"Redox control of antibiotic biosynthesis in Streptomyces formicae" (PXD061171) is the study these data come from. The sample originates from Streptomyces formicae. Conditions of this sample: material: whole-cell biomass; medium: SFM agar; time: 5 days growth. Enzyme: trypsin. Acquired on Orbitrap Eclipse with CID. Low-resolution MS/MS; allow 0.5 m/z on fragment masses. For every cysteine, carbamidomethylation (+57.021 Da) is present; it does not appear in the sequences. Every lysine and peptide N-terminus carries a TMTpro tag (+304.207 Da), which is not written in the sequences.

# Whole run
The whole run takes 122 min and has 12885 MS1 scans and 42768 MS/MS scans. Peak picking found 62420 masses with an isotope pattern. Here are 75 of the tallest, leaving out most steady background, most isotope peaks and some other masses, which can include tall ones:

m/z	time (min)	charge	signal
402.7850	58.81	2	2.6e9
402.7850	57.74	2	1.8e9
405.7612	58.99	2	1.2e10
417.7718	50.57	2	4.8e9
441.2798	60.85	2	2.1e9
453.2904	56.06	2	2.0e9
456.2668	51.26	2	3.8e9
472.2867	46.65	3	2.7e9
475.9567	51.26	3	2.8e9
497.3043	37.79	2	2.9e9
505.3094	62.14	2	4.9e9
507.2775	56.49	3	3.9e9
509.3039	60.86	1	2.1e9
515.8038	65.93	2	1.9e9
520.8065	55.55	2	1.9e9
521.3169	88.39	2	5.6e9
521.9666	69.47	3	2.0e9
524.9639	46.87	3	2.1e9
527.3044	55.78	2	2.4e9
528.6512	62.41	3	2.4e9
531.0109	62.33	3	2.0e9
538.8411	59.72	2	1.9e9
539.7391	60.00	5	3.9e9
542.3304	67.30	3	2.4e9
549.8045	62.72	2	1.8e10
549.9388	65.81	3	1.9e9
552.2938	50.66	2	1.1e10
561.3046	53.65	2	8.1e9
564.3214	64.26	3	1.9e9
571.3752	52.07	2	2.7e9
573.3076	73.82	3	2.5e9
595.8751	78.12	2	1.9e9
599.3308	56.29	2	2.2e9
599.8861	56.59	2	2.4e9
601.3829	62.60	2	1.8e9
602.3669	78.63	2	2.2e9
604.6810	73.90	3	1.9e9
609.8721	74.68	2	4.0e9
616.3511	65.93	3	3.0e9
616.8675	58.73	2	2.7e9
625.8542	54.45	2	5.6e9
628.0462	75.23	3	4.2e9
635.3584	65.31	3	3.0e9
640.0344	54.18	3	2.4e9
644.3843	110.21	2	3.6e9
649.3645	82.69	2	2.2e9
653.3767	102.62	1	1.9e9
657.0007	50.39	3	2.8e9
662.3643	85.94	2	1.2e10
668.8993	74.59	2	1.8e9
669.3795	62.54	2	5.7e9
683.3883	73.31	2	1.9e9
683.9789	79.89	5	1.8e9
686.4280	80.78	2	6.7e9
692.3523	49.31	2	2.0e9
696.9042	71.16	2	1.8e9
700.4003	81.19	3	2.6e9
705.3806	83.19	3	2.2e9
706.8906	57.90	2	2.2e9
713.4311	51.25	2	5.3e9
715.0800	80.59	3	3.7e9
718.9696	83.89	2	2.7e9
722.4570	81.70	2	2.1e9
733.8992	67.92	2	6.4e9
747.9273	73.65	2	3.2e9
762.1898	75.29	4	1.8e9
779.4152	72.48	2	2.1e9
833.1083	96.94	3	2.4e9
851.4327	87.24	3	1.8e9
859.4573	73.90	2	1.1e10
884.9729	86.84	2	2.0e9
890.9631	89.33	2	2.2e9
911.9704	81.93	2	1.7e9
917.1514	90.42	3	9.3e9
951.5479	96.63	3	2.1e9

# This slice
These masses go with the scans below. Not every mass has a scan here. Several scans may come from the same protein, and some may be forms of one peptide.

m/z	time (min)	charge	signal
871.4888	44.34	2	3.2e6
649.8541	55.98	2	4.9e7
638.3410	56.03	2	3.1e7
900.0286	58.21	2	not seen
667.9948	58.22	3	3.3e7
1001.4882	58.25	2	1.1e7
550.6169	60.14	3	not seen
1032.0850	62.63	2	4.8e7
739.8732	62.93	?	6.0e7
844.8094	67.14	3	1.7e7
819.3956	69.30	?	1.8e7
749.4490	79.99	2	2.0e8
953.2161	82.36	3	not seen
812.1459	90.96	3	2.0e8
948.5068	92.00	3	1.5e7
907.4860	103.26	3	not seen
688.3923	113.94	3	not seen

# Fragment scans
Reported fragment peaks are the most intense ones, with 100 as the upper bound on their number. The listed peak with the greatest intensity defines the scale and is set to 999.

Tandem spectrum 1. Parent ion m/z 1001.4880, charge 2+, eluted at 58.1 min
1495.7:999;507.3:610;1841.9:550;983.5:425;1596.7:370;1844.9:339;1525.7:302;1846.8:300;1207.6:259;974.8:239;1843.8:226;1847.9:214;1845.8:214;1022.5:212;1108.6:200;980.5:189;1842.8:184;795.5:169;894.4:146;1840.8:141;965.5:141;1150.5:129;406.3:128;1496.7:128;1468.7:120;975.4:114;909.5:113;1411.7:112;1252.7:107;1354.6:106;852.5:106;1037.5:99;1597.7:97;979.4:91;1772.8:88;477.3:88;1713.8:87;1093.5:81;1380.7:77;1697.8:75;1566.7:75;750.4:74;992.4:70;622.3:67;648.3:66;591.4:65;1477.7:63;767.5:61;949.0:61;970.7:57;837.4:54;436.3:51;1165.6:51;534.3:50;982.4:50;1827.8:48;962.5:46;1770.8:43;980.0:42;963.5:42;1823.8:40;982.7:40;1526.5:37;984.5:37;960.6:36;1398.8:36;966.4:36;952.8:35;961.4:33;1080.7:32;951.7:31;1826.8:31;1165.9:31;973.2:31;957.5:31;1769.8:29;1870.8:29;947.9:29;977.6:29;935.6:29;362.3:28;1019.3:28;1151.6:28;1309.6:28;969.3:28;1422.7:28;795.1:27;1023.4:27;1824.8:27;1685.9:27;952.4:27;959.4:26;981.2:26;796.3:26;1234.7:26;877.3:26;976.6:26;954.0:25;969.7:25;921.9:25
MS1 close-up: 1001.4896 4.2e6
Interpretation: TAGGGFGGAGAGSGADAFGGR (99%)
Fragment annotation: 406.3 b1; 436.3 y4; 477.3 b2; 507.3 y5; 534.3 b3; 591.4 b4; 622.3 y6; 648.3 b5; 750.4 y8; 767.5 a6; 795.5 b6; 837.4 y9; 852.5 b7; 894.4 y10; 909.5 b8; 962.5 b9-H2O; 965.5 y11; 966.4 y11 13C; 980.5 b9; 1022.5 y12; 1023.4 y12 13C; 1037.5 b10; 1093.5 y13; 1108.6 b11; 1150.5 y14; 1151.6 y14 13C; 1165.6 b12; 1207.6 y15; 1234.7 b13-H2O; 1252.7 b13; 1309.6 b14; 1354.6 y16; 1380.7 b15; 1411.7 y17; 1468.7 y18; 1477.7 b16-H2O; 1495.7 b16; 1496.7 b16 13C; 1525.7 y19; 1566.7 b17; 1596.7 y20; 1597.7 y20 13C; 1685.9 a18; 1713.8 b18; 1770.8 b19; 1827.8 b20

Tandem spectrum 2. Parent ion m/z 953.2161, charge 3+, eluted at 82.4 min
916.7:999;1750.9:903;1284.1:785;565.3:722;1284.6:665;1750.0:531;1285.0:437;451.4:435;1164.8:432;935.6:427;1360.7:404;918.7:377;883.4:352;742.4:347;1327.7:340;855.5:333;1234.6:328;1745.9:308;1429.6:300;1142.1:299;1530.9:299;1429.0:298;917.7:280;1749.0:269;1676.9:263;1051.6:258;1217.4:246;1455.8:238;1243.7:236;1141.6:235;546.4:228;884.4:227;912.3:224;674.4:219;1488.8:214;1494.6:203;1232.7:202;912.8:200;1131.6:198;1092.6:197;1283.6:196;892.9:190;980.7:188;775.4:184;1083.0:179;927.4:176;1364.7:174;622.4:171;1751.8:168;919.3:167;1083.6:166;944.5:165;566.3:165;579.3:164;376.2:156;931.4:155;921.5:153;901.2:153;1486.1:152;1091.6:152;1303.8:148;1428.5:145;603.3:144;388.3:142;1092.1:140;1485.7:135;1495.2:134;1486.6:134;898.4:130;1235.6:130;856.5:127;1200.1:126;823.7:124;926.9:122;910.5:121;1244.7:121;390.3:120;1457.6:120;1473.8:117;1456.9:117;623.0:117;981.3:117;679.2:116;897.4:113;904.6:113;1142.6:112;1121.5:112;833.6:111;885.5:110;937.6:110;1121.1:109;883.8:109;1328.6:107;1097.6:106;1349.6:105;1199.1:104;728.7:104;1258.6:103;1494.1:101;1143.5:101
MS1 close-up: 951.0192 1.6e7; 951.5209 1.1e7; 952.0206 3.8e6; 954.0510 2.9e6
Interpretation: not identified

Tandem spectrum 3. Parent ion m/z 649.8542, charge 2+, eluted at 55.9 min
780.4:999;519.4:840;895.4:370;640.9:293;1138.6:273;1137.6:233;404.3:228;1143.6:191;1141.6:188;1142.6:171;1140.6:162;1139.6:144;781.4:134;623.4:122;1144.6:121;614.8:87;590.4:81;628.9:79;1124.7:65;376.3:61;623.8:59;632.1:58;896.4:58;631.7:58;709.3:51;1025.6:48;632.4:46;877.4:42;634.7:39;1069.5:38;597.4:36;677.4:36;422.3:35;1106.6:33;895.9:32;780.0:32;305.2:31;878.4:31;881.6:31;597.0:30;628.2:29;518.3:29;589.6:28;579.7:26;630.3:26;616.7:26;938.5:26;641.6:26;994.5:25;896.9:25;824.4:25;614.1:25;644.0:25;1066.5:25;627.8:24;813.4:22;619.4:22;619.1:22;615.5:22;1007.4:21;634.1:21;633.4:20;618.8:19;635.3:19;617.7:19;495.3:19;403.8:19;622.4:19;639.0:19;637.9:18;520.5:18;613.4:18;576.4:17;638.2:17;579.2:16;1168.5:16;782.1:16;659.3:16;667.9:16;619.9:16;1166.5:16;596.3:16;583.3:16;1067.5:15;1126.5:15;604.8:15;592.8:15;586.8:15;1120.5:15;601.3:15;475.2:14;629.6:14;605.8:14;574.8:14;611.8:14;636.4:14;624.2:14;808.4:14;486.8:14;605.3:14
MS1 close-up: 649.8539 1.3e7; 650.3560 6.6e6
Interpretation: VDASFGGSVR (99%)
Fragment annotation: 376.3 a1; 404.3 b1; 519.4 b2; 520.5 b2 13C; 590.4 b3; 640.9 p-H2O++; 677.4 b4; 709.3 y7; 780.4 y8; 781.4 y8 13C; 824.4 b5; 877.4 y9-H2O; 881.6 b6; 895.4 y9; 938.5 b7; 1007.4 b8-H2O; 1025.6 b8; 1106.6 b9-H2O; 1124.7 b9

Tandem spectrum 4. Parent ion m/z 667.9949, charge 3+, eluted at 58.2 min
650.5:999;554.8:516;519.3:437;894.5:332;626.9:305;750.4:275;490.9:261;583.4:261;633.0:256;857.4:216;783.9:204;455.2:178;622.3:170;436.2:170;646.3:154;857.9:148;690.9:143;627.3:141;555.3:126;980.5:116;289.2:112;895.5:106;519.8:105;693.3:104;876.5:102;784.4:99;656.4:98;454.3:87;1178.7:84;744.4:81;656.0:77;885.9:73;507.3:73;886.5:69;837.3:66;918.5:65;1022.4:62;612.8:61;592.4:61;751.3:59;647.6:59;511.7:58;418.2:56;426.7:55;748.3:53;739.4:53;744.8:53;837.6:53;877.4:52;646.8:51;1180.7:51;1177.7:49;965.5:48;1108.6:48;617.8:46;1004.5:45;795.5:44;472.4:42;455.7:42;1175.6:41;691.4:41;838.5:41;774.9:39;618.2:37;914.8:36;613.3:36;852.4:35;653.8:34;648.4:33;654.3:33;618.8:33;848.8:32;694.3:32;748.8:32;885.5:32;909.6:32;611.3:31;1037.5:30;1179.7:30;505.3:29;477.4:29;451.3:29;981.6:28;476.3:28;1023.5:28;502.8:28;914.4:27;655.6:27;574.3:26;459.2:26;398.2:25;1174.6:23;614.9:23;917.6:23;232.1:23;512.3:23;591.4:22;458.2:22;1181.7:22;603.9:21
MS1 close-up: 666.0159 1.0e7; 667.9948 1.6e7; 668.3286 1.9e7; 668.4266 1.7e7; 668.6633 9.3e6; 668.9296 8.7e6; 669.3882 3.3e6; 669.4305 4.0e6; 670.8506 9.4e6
The same neutral mass as scan 1, in a different charge state and at about the same time. Shared peaks include that scan's b11, y4, y5, y6, y8, y10, y11 and y12.
Interpretation: TAGGGFGGAGAGSGADAFGGR (99%)
Fragment annotation: 232.1 y2; 289.2 y3; 418.2 y4-H2O; 436.2 y4; 455.2 b8++; 459.2 b2-H2O; 477.4 b2; 490.9 b9++; 507.3 y5; 511.7 y12++; 519.3 b10++; 554.8 b11++; 583.4 b12++; 591.4 b4; 622.3 y6; 626.9 b13++; 646.3 b14-H2O++; 690.9 b15++; 693.3 y7; 694.3 y7 13C; 750.4 y8; 751.3 y8 13C; 783.9 b17++; 795.5 b6; 852.4 b7; 857.4 b18++; 894.5 y10; 895.5 y10 13C; 909.6 b8; 965.5 y11; 980.5 b9; 981.6 b9 13C; 1022.4 y12; 1023.5 y12 13C; 1037.5 b10; 1108.6 b11

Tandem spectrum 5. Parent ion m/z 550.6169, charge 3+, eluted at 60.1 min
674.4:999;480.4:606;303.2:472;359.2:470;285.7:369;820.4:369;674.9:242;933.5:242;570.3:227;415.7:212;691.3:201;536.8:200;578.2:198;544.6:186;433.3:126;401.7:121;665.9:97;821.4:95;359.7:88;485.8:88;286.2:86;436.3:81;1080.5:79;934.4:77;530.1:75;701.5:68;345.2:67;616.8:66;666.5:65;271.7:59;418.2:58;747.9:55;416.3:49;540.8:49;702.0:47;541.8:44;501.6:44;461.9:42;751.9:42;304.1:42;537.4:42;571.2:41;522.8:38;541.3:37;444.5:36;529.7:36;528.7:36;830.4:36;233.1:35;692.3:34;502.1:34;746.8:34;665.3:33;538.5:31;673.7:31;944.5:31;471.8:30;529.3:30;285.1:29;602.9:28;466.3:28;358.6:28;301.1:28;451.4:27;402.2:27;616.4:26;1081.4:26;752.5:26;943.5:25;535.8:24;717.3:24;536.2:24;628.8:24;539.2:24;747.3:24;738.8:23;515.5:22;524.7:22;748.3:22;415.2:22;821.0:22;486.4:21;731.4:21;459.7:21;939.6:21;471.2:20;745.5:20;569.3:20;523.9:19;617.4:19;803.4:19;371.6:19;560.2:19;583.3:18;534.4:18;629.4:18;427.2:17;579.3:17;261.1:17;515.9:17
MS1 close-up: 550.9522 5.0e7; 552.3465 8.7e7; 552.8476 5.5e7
Interpretation: GAHFIELCDQR (99%)
Fragment annotation: 285.7 b3++; 303.2 y2; 359.2 b4++; 401.7 y6-H2O++; 415.2 b2-H2O; 415.7 b5++; 418.2 y3; 433.3 b2; 480.4 b6++; 536.8 b7++; 540.8 y8++; 544.6 p-H2O+++; 570.3 b3; 571.2 b3 13C; 578.2 y4; 579.3 y4 13C; 616.8 b8++; 674.4 b9++; 691.3 y5; 692.3 y5 13C; 717.3 b4; 820.4 y6; 830.4 b5; 933.5 y7; 934.4 y7 13C; 1080.5 y8; 1081.4 y8 13C

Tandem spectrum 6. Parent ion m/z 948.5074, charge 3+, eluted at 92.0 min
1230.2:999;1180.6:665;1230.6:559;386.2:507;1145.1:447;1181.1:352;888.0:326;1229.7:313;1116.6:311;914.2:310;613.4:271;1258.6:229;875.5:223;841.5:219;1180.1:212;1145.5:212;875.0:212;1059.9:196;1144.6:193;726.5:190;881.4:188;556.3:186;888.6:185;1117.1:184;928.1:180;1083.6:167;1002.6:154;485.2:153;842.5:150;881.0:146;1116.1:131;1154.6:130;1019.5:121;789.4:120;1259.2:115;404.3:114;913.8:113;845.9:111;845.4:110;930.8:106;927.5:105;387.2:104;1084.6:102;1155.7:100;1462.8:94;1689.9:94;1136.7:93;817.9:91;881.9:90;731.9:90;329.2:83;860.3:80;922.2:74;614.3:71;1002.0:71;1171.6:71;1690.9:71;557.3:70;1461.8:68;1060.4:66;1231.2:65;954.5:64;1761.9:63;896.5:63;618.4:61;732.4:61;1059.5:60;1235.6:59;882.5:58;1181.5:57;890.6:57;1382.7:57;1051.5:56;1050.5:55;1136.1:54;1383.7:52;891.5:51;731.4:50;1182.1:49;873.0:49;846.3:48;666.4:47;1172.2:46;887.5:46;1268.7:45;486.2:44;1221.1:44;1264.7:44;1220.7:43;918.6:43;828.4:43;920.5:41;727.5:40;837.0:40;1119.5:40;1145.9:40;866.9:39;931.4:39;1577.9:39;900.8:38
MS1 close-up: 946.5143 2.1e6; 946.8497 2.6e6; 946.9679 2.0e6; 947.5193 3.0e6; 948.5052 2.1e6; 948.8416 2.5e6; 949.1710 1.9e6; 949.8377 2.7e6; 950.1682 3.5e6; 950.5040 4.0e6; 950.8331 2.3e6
Interpretation: VTLNGTTQNDIDLAELDLGAVGPGR (99%)
Fragment annotation: 329.2 y3; 386.2 y4; 387.2 y4 13C; 404.3 b1; 485.2 y5; 486.2 y5 13C; 556.3 y6; 557.3 y6 13C; 613.4 y7; 614.3 y7 13C; 618.4 b3; 726.5 y8; 727.5 y8 13C; 732.4 b4; 789.4 b5 or b12++; 841.5 y9; 842.5 y9 13C; 845.9 b13++; 881.4 b14++; 890.6 b6; 927.5 y18++; 954.5 y10; 1002.0 b16++; 1050.5 b17-H2O++; 1059.9 b17++; 1083.6 y11; 1084.6 y11 13C; 1116.6 b18++; 1119.5 b8; 1145.1 b19++; 1154.6 y12; 1155.7 y12 13C; 1180.6 b20++; 1229.7 b21++; 1258.6 b22++; 1382.7 y14; 1383.7 y14 13C; 1461.8 b11; 1689.9 b13; 1690.9 b13 13C

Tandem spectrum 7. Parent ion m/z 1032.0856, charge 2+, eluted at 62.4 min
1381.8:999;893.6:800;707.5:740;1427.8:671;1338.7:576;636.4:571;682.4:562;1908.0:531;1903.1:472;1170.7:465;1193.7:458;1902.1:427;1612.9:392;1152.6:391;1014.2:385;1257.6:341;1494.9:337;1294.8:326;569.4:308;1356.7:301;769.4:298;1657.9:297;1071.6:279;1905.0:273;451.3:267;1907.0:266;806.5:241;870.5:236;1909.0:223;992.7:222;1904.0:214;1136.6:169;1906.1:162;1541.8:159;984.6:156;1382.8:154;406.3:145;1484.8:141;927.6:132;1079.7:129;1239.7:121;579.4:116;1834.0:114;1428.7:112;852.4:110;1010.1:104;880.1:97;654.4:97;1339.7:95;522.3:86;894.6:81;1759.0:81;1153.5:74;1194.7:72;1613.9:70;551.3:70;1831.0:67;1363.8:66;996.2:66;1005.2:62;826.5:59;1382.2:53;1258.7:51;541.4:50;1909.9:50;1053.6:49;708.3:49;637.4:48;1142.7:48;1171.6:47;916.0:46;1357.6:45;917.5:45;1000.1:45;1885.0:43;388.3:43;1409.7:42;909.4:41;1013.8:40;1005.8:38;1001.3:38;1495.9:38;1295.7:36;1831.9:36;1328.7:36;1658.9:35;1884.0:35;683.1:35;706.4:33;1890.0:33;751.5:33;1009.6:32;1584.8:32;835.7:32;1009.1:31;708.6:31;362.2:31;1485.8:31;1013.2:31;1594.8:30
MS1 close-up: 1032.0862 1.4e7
Interpretation: TYISTGGSVSVAGGAK (99%)
Fragment annotation: 406.3 b1; 451.3 y1; 522.3 y2; 541.4 a2; 551.3 b2-H2O; 569.4 b2; 579.4 y3; 636.4 y4; 637.4 y4 13C; 654.4 a3; 682.4 b3; 707.5 y5; 751.5 b4-H2O; 769.4 b4; 806.5 y6; 852.4 b5-H2O; 870.5 b5; 893.6 y7; 894.6 y7 13C; 909.4 b6-H2O; 927.6 b6; 984.6 b7; 992.7 y8; 1053.6 b8-H2O; 1071.6 b8; 1079.7 y9; 1136.6 y10; 1142.7 a9; 1152.6 b9-H2O; 1153.5 b9-H2O 13C; 1170.7 b9; 1171.6 b9 13C; 1193.7 y11; 1194.7 y11 13C; 1239.7 b10-H2O; 1257.6 b10; 1258.7 b10 13C; 1294.8 y12; 1295.7 y12 13C; 1328.7 a11; 1338.7 b11-H2O; 1339.7 b11-H2O 13C; 1356.7 b11; 1357.6 b11 13C; 1363.8 y13-H2O; 1381.8 y13; 1427.8 b12; 1428.7 b12 13C; 1484.8 b13; 1485.8 b13 13C; 1494.9 y14; 1495.9 y14 13C; 1541.8 b14; 1584.8 a15; 1594.8 b15-H2O; 1612.9 b15; 1613.9 b15 13C; 1657.9 y15; 1658.9 y15 13C

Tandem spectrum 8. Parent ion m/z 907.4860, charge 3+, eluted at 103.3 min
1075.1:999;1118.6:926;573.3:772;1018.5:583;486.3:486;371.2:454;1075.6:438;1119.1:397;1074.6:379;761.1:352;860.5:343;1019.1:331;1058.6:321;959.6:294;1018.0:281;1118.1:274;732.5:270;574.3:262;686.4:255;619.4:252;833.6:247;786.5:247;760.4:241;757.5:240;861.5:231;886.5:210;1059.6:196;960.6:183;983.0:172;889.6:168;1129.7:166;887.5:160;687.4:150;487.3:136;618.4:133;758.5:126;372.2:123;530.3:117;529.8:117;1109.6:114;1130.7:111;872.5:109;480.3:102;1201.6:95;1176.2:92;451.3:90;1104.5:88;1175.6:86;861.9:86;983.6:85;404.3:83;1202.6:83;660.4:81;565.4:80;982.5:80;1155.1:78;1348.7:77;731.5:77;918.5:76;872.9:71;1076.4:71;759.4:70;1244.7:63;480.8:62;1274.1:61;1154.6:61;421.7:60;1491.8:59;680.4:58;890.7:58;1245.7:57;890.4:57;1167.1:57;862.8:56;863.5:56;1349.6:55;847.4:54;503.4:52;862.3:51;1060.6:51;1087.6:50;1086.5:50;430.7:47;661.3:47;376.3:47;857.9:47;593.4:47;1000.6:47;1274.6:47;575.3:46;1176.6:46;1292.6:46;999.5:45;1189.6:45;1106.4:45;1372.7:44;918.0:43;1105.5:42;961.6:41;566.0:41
Interpretation: AANVTVVVADQFDSLEALSDPVR (99%)
Fragment annotation: 371.2 y3; 372.2 y3 13C; 376.3 b1; 480.3 b7++; 486.3 y4; 487.3 y4 13C; 573.3 y5; 574.3 y5 13C; 660.4 b4; 686.4 y6; 687.4 y6 13C; 757.5 y7; 758.5 y7 13C; 760.4 b12++; 860.5 b6; 861.9 b14++; 872.5 y16-H2O++; 886.5 y8; 918.0 b15++; 959.6 b7; 960.6 b7 13C; 983.0 b16++; 999.5 y9; 1018.5 b17++; 1058.6 b8; 1059.6 b8 13C; 1074.6 b18++; 1086.5 y10; 1118.1 b19++; 1129.7 b9; 1130.7 b9 13C; 1175.6 b20++; 1201.6 y11; 1202.6 y11 13C; 1244.7 b10; 1245.7 b10 13C; 1348.7 y12; 1349.6 y12 13C; 1372.7 b11

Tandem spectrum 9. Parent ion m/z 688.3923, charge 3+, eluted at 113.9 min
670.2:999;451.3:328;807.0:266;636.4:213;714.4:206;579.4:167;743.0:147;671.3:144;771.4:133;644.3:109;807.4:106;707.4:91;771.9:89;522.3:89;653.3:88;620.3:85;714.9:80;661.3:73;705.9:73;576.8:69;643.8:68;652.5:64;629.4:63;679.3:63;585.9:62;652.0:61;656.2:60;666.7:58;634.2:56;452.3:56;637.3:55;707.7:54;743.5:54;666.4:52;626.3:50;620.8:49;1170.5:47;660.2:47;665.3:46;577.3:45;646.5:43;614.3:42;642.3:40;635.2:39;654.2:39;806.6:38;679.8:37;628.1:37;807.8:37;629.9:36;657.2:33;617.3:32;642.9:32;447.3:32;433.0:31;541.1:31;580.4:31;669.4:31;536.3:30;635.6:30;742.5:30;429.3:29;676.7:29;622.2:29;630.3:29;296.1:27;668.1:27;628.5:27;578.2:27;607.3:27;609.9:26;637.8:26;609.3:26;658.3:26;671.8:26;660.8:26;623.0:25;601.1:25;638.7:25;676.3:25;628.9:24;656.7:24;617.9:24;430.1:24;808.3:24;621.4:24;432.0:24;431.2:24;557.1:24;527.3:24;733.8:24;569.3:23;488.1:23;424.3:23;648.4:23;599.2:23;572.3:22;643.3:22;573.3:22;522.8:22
The same neutral mass as scan 7, in a different charge state, but 52 min later. Recurring here: that scan's b2, y1, y2, y3, y4, y5 and y6.
Interpretation: TYISTGGSVSVAGGAK (90%)
Fragment annotation: 451.3 y1; 452.3 y1 13C; 522.3 y2; 569.3 b2; 579.4 y3; 580.4 y3 13C; 620.3 b10-H2O++; 636.4 y4; 637.3 y4 13C; 670.2 b11-H2O++; 707.4 y5; 714.4 b12++; 743.0 b13++; 771.4 b14++; 806.6 y6; 807.0 b15++

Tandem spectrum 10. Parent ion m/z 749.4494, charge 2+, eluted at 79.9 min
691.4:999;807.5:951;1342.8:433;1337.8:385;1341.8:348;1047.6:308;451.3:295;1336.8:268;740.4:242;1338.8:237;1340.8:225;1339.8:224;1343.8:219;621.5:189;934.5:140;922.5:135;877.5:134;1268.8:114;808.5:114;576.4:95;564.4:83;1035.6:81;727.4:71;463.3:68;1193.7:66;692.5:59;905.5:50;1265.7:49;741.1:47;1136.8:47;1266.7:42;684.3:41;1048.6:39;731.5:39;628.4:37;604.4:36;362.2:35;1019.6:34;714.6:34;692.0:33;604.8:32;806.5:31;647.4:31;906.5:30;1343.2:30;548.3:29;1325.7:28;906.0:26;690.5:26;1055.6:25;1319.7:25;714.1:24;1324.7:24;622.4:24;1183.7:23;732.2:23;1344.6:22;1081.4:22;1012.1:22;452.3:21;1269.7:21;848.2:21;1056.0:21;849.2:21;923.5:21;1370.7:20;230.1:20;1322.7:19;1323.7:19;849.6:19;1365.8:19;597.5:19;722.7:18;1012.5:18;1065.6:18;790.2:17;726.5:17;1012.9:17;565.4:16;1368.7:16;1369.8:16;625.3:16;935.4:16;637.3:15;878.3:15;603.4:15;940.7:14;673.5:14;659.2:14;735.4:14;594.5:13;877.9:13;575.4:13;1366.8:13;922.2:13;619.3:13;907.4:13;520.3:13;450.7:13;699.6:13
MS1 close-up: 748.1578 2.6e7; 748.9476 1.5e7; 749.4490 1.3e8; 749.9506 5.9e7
Interpretation: GTLDWGLK (99%)
Fragment annotation: 362.2 b1; 451.3 y1; 452.3 y1 13C; 463.3 b2; 548.3 a3; 564.4 y2; 565.4 y2 13C; 576.4 b3; 604.4 y3-NH3; 621.5 y3; 622.4 y3 13C; 691.4 b4; 740.4 p-H2O++; 807.5 y4; 808.5 y4 13C; 877.5 b5; 905.5 y5-NH3; 922.5 y5; 923.5 y5 13C; 934.5 b6; 935.4 b6 13C; 1019.6 a7; 1035.6 y6; 1047.6 b7; 1048.6 b7 13C; 1136.8 y7

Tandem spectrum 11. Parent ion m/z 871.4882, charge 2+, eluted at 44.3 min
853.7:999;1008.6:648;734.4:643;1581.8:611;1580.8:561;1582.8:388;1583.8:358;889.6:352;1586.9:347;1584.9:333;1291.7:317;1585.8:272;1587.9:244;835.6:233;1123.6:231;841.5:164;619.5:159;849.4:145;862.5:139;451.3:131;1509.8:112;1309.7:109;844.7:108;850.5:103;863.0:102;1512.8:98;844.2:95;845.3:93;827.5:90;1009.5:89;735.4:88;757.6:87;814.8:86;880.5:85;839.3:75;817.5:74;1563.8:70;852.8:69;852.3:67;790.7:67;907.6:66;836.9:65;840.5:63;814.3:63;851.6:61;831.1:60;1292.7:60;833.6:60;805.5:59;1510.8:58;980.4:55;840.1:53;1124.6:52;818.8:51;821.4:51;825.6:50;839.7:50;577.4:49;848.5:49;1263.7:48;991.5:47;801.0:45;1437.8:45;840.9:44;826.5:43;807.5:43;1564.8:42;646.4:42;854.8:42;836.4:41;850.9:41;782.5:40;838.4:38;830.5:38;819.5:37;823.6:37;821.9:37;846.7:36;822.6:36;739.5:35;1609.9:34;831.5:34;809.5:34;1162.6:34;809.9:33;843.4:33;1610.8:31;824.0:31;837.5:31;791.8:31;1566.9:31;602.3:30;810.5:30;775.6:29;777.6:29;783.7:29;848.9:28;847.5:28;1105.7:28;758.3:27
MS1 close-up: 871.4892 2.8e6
Interpretation: GTRPYEPGEK (99%)
Fragment annotation: 451.3 y1; 602.3 b3-NH3; 619.5 b3; 734.4 y4; 735.4 y4 13C; 991.5 b6-NH3; 1008.6 b6; 1123.6 y7; 1124.6 y7 13C; 1162.6 b8; 1291.7 b9; 1292.7 b9 13C

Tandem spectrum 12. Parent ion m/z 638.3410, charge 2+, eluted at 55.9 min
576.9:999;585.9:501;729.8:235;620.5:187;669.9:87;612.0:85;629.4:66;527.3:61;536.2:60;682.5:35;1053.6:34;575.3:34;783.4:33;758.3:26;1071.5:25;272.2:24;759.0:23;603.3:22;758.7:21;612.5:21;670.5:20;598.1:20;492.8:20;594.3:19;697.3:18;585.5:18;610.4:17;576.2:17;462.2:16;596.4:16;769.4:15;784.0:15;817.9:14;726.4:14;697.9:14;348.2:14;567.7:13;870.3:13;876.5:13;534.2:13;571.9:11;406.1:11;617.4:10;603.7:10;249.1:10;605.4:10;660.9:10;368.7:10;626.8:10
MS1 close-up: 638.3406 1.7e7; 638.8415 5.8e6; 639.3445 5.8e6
Interpretation: TYISTGGSVS (85%) / other (15%)
Fragment annotation: 629.4 p-H2O++; 682.5 b3; 1053.6 b8-H2O; 1071.5 b8

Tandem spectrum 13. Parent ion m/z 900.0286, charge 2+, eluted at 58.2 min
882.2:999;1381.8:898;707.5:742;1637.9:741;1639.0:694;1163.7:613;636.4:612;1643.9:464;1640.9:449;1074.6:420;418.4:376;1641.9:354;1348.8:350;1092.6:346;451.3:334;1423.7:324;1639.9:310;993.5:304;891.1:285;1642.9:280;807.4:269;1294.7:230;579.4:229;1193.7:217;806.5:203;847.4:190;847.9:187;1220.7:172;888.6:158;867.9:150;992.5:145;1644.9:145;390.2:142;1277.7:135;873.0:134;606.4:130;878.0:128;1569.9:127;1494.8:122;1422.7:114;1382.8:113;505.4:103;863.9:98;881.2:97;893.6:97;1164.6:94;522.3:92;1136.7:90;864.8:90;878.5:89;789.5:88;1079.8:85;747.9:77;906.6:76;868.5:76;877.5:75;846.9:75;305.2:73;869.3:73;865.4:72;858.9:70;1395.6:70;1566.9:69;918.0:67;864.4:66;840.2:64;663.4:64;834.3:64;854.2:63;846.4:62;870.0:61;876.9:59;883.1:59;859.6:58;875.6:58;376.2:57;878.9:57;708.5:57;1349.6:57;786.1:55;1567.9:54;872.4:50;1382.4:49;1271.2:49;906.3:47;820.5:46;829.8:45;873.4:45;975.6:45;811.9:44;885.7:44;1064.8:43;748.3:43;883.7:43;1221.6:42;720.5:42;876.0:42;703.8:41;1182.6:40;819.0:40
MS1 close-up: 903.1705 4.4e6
Against scan 9, this peptide measures about 264.11 Da lighter. Recurring here: scan 9's y1, y2, y3, y4, y5 and y6.
Interpretation: ISTGGSVSVAGGAK (99%)
Fragment annotation: 390.2 a1; 418.4 b1; 451.3 y1; 505.4 b2; 522.3 y2; 579.4 y3; 606.4 b3; 636.4 y4; 663.4 b4; 707.5 y5; 708.5 y5 13C; 720.5 b5; 789.5 b6-H2O; 806.5 y6; 807.4 b6; 875.6 y7-H2O; 888.6 b7-H2O; 891.1 p-H2O++; 893.6 y7; 906.6 b7; 992.5 y8; 993.5 b8; 1074.6 b9-H2O; 1079.8 y9; 1092.6 b9; 1136.7 y10; 1163.7 b10; 1164.6 b10 13C; 1193.7 y11; 1220.7 b11; 1221.6 b11 13C; 1277.7 b12; 1294.7 y12; 1348.8 b13; 1349.6 b13 13C; 1381.8 y13

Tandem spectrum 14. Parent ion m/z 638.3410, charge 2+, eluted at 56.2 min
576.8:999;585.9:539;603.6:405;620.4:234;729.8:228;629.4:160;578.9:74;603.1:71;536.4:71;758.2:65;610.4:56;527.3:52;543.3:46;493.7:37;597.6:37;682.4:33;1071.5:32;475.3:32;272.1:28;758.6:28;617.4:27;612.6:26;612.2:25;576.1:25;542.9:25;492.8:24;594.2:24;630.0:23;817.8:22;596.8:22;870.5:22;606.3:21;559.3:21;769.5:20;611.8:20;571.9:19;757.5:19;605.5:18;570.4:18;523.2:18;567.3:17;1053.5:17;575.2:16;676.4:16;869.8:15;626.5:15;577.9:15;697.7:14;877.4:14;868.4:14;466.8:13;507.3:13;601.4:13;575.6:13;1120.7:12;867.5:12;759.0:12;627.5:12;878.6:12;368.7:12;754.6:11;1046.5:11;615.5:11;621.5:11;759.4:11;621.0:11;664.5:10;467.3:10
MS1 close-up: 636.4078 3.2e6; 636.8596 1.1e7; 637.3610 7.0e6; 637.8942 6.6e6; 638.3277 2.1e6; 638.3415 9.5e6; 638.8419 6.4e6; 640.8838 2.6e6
Against scan 7, this peptide measures about 787.49 Da lighter. Recurring here: that scan's b3 and b8. Moved by the same mass: that scan's y13 to 594.2 (y7 here).
Interpretation: TYISTGGSVS (75%) / other (25%)
Fragment annotation: 594.2 y7; 629.4 p-H2O++; 682.4 b3; 1071.5 b8

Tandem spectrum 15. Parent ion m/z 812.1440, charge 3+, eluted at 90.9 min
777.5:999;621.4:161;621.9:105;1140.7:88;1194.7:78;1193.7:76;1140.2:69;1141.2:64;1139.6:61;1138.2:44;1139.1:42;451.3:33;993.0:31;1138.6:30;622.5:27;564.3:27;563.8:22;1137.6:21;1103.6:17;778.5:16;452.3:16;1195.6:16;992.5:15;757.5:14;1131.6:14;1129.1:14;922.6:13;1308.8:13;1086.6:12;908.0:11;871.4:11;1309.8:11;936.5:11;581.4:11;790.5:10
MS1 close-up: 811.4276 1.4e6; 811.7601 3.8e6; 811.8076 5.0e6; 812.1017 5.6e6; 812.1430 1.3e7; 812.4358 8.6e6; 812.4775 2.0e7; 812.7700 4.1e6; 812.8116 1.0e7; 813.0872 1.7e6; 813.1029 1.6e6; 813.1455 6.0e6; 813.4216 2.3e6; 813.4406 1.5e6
Compared with scan 10, the neutral mass is about 936.53 Da heavier. Shared peaks include that scan's y1, y3 and y5.
Interpretation: FELKN(+0.98)GTLDWGLK (80%) / other (20%)
Fragment annotation: 451.3 y1; 563.8 b4++; 581.4 b2; 621.4 y3; 922.6 y5; 993.0 b12++; 1193.7 y8

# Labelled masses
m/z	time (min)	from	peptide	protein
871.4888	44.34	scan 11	GTRPYEPGEK	Htaa domain-containing protein (A0A291Q6Z4)
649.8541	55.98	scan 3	VDASFGGSVR	Htaa domain-containing protein (A0A291Q6Z4)
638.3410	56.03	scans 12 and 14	TYISTGGSVS	Htaa domain-containing protein (A0A291Q6Z4)
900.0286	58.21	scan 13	ISTGGSVSVAGGAK	Htaa domain-containing protein (A0A291Q6Z4)
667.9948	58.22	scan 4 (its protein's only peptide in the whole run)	TAGGGFGGAGAGSGADAFGGR	UL36 very large tegument protein (A0A291QJH9) (rests on one peptide)
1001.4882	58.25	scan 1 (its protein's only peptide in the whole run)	TAGGGFGGAGAGSGADAFGGR	UL36 very large tegument protein (A0A291QJH9) (rests on one peptide)
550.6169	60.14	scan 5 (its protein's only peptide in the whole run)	GAHFIELCDQR	Methylcrotonyl-CoA carboxylase carboxyl transferase subunit (A0A291Q923) (rests on one peptide)
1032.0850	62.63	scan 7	TYISTGGSVSVAGGAK	Htaa domain-containing protein (A0A291Q6Z4)
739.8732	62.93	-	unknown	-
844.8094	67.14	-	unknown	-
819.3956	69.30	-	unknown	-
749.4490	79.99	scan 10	GTLDWGLK	Htaa domain-containing protein (A0A291Q6Z4)
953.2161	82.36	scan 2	unknown	-
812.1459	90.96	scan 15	FELKN(+0.98)GTLDWGLK (uncertain)	Htaa domain-containing protein (A0A291Q6Z4), if the peptide is right
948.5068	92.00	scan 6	VTLNGTTQNDIDLAELDLGAVGPGR	Htaa domain-containing protein (A0A291Q6Z4)
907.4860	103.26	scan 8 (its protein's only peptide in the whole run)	AANVTVVVADQFDSLEALSDPVR	Cytoplasmic membrane protein FsxA (A0A291Q3W0) (rests on one peptide)
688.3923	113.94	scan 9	TYISTGGSVSVAGGAK	Htaa domain-containing protein (A0A291Q6Z4)

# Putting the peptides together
- Scans 3, 6, 7, 9, 10, 11, 12 and 13: 7 peptides of Htaa domain-containing protein (KY5_2268c, A0A291Q6Z4). These scans cover residues 47-54, 140-164, 280-295, 317-326 and 406-415 of its 508 residues. Scans 14 and 15 may belong here too.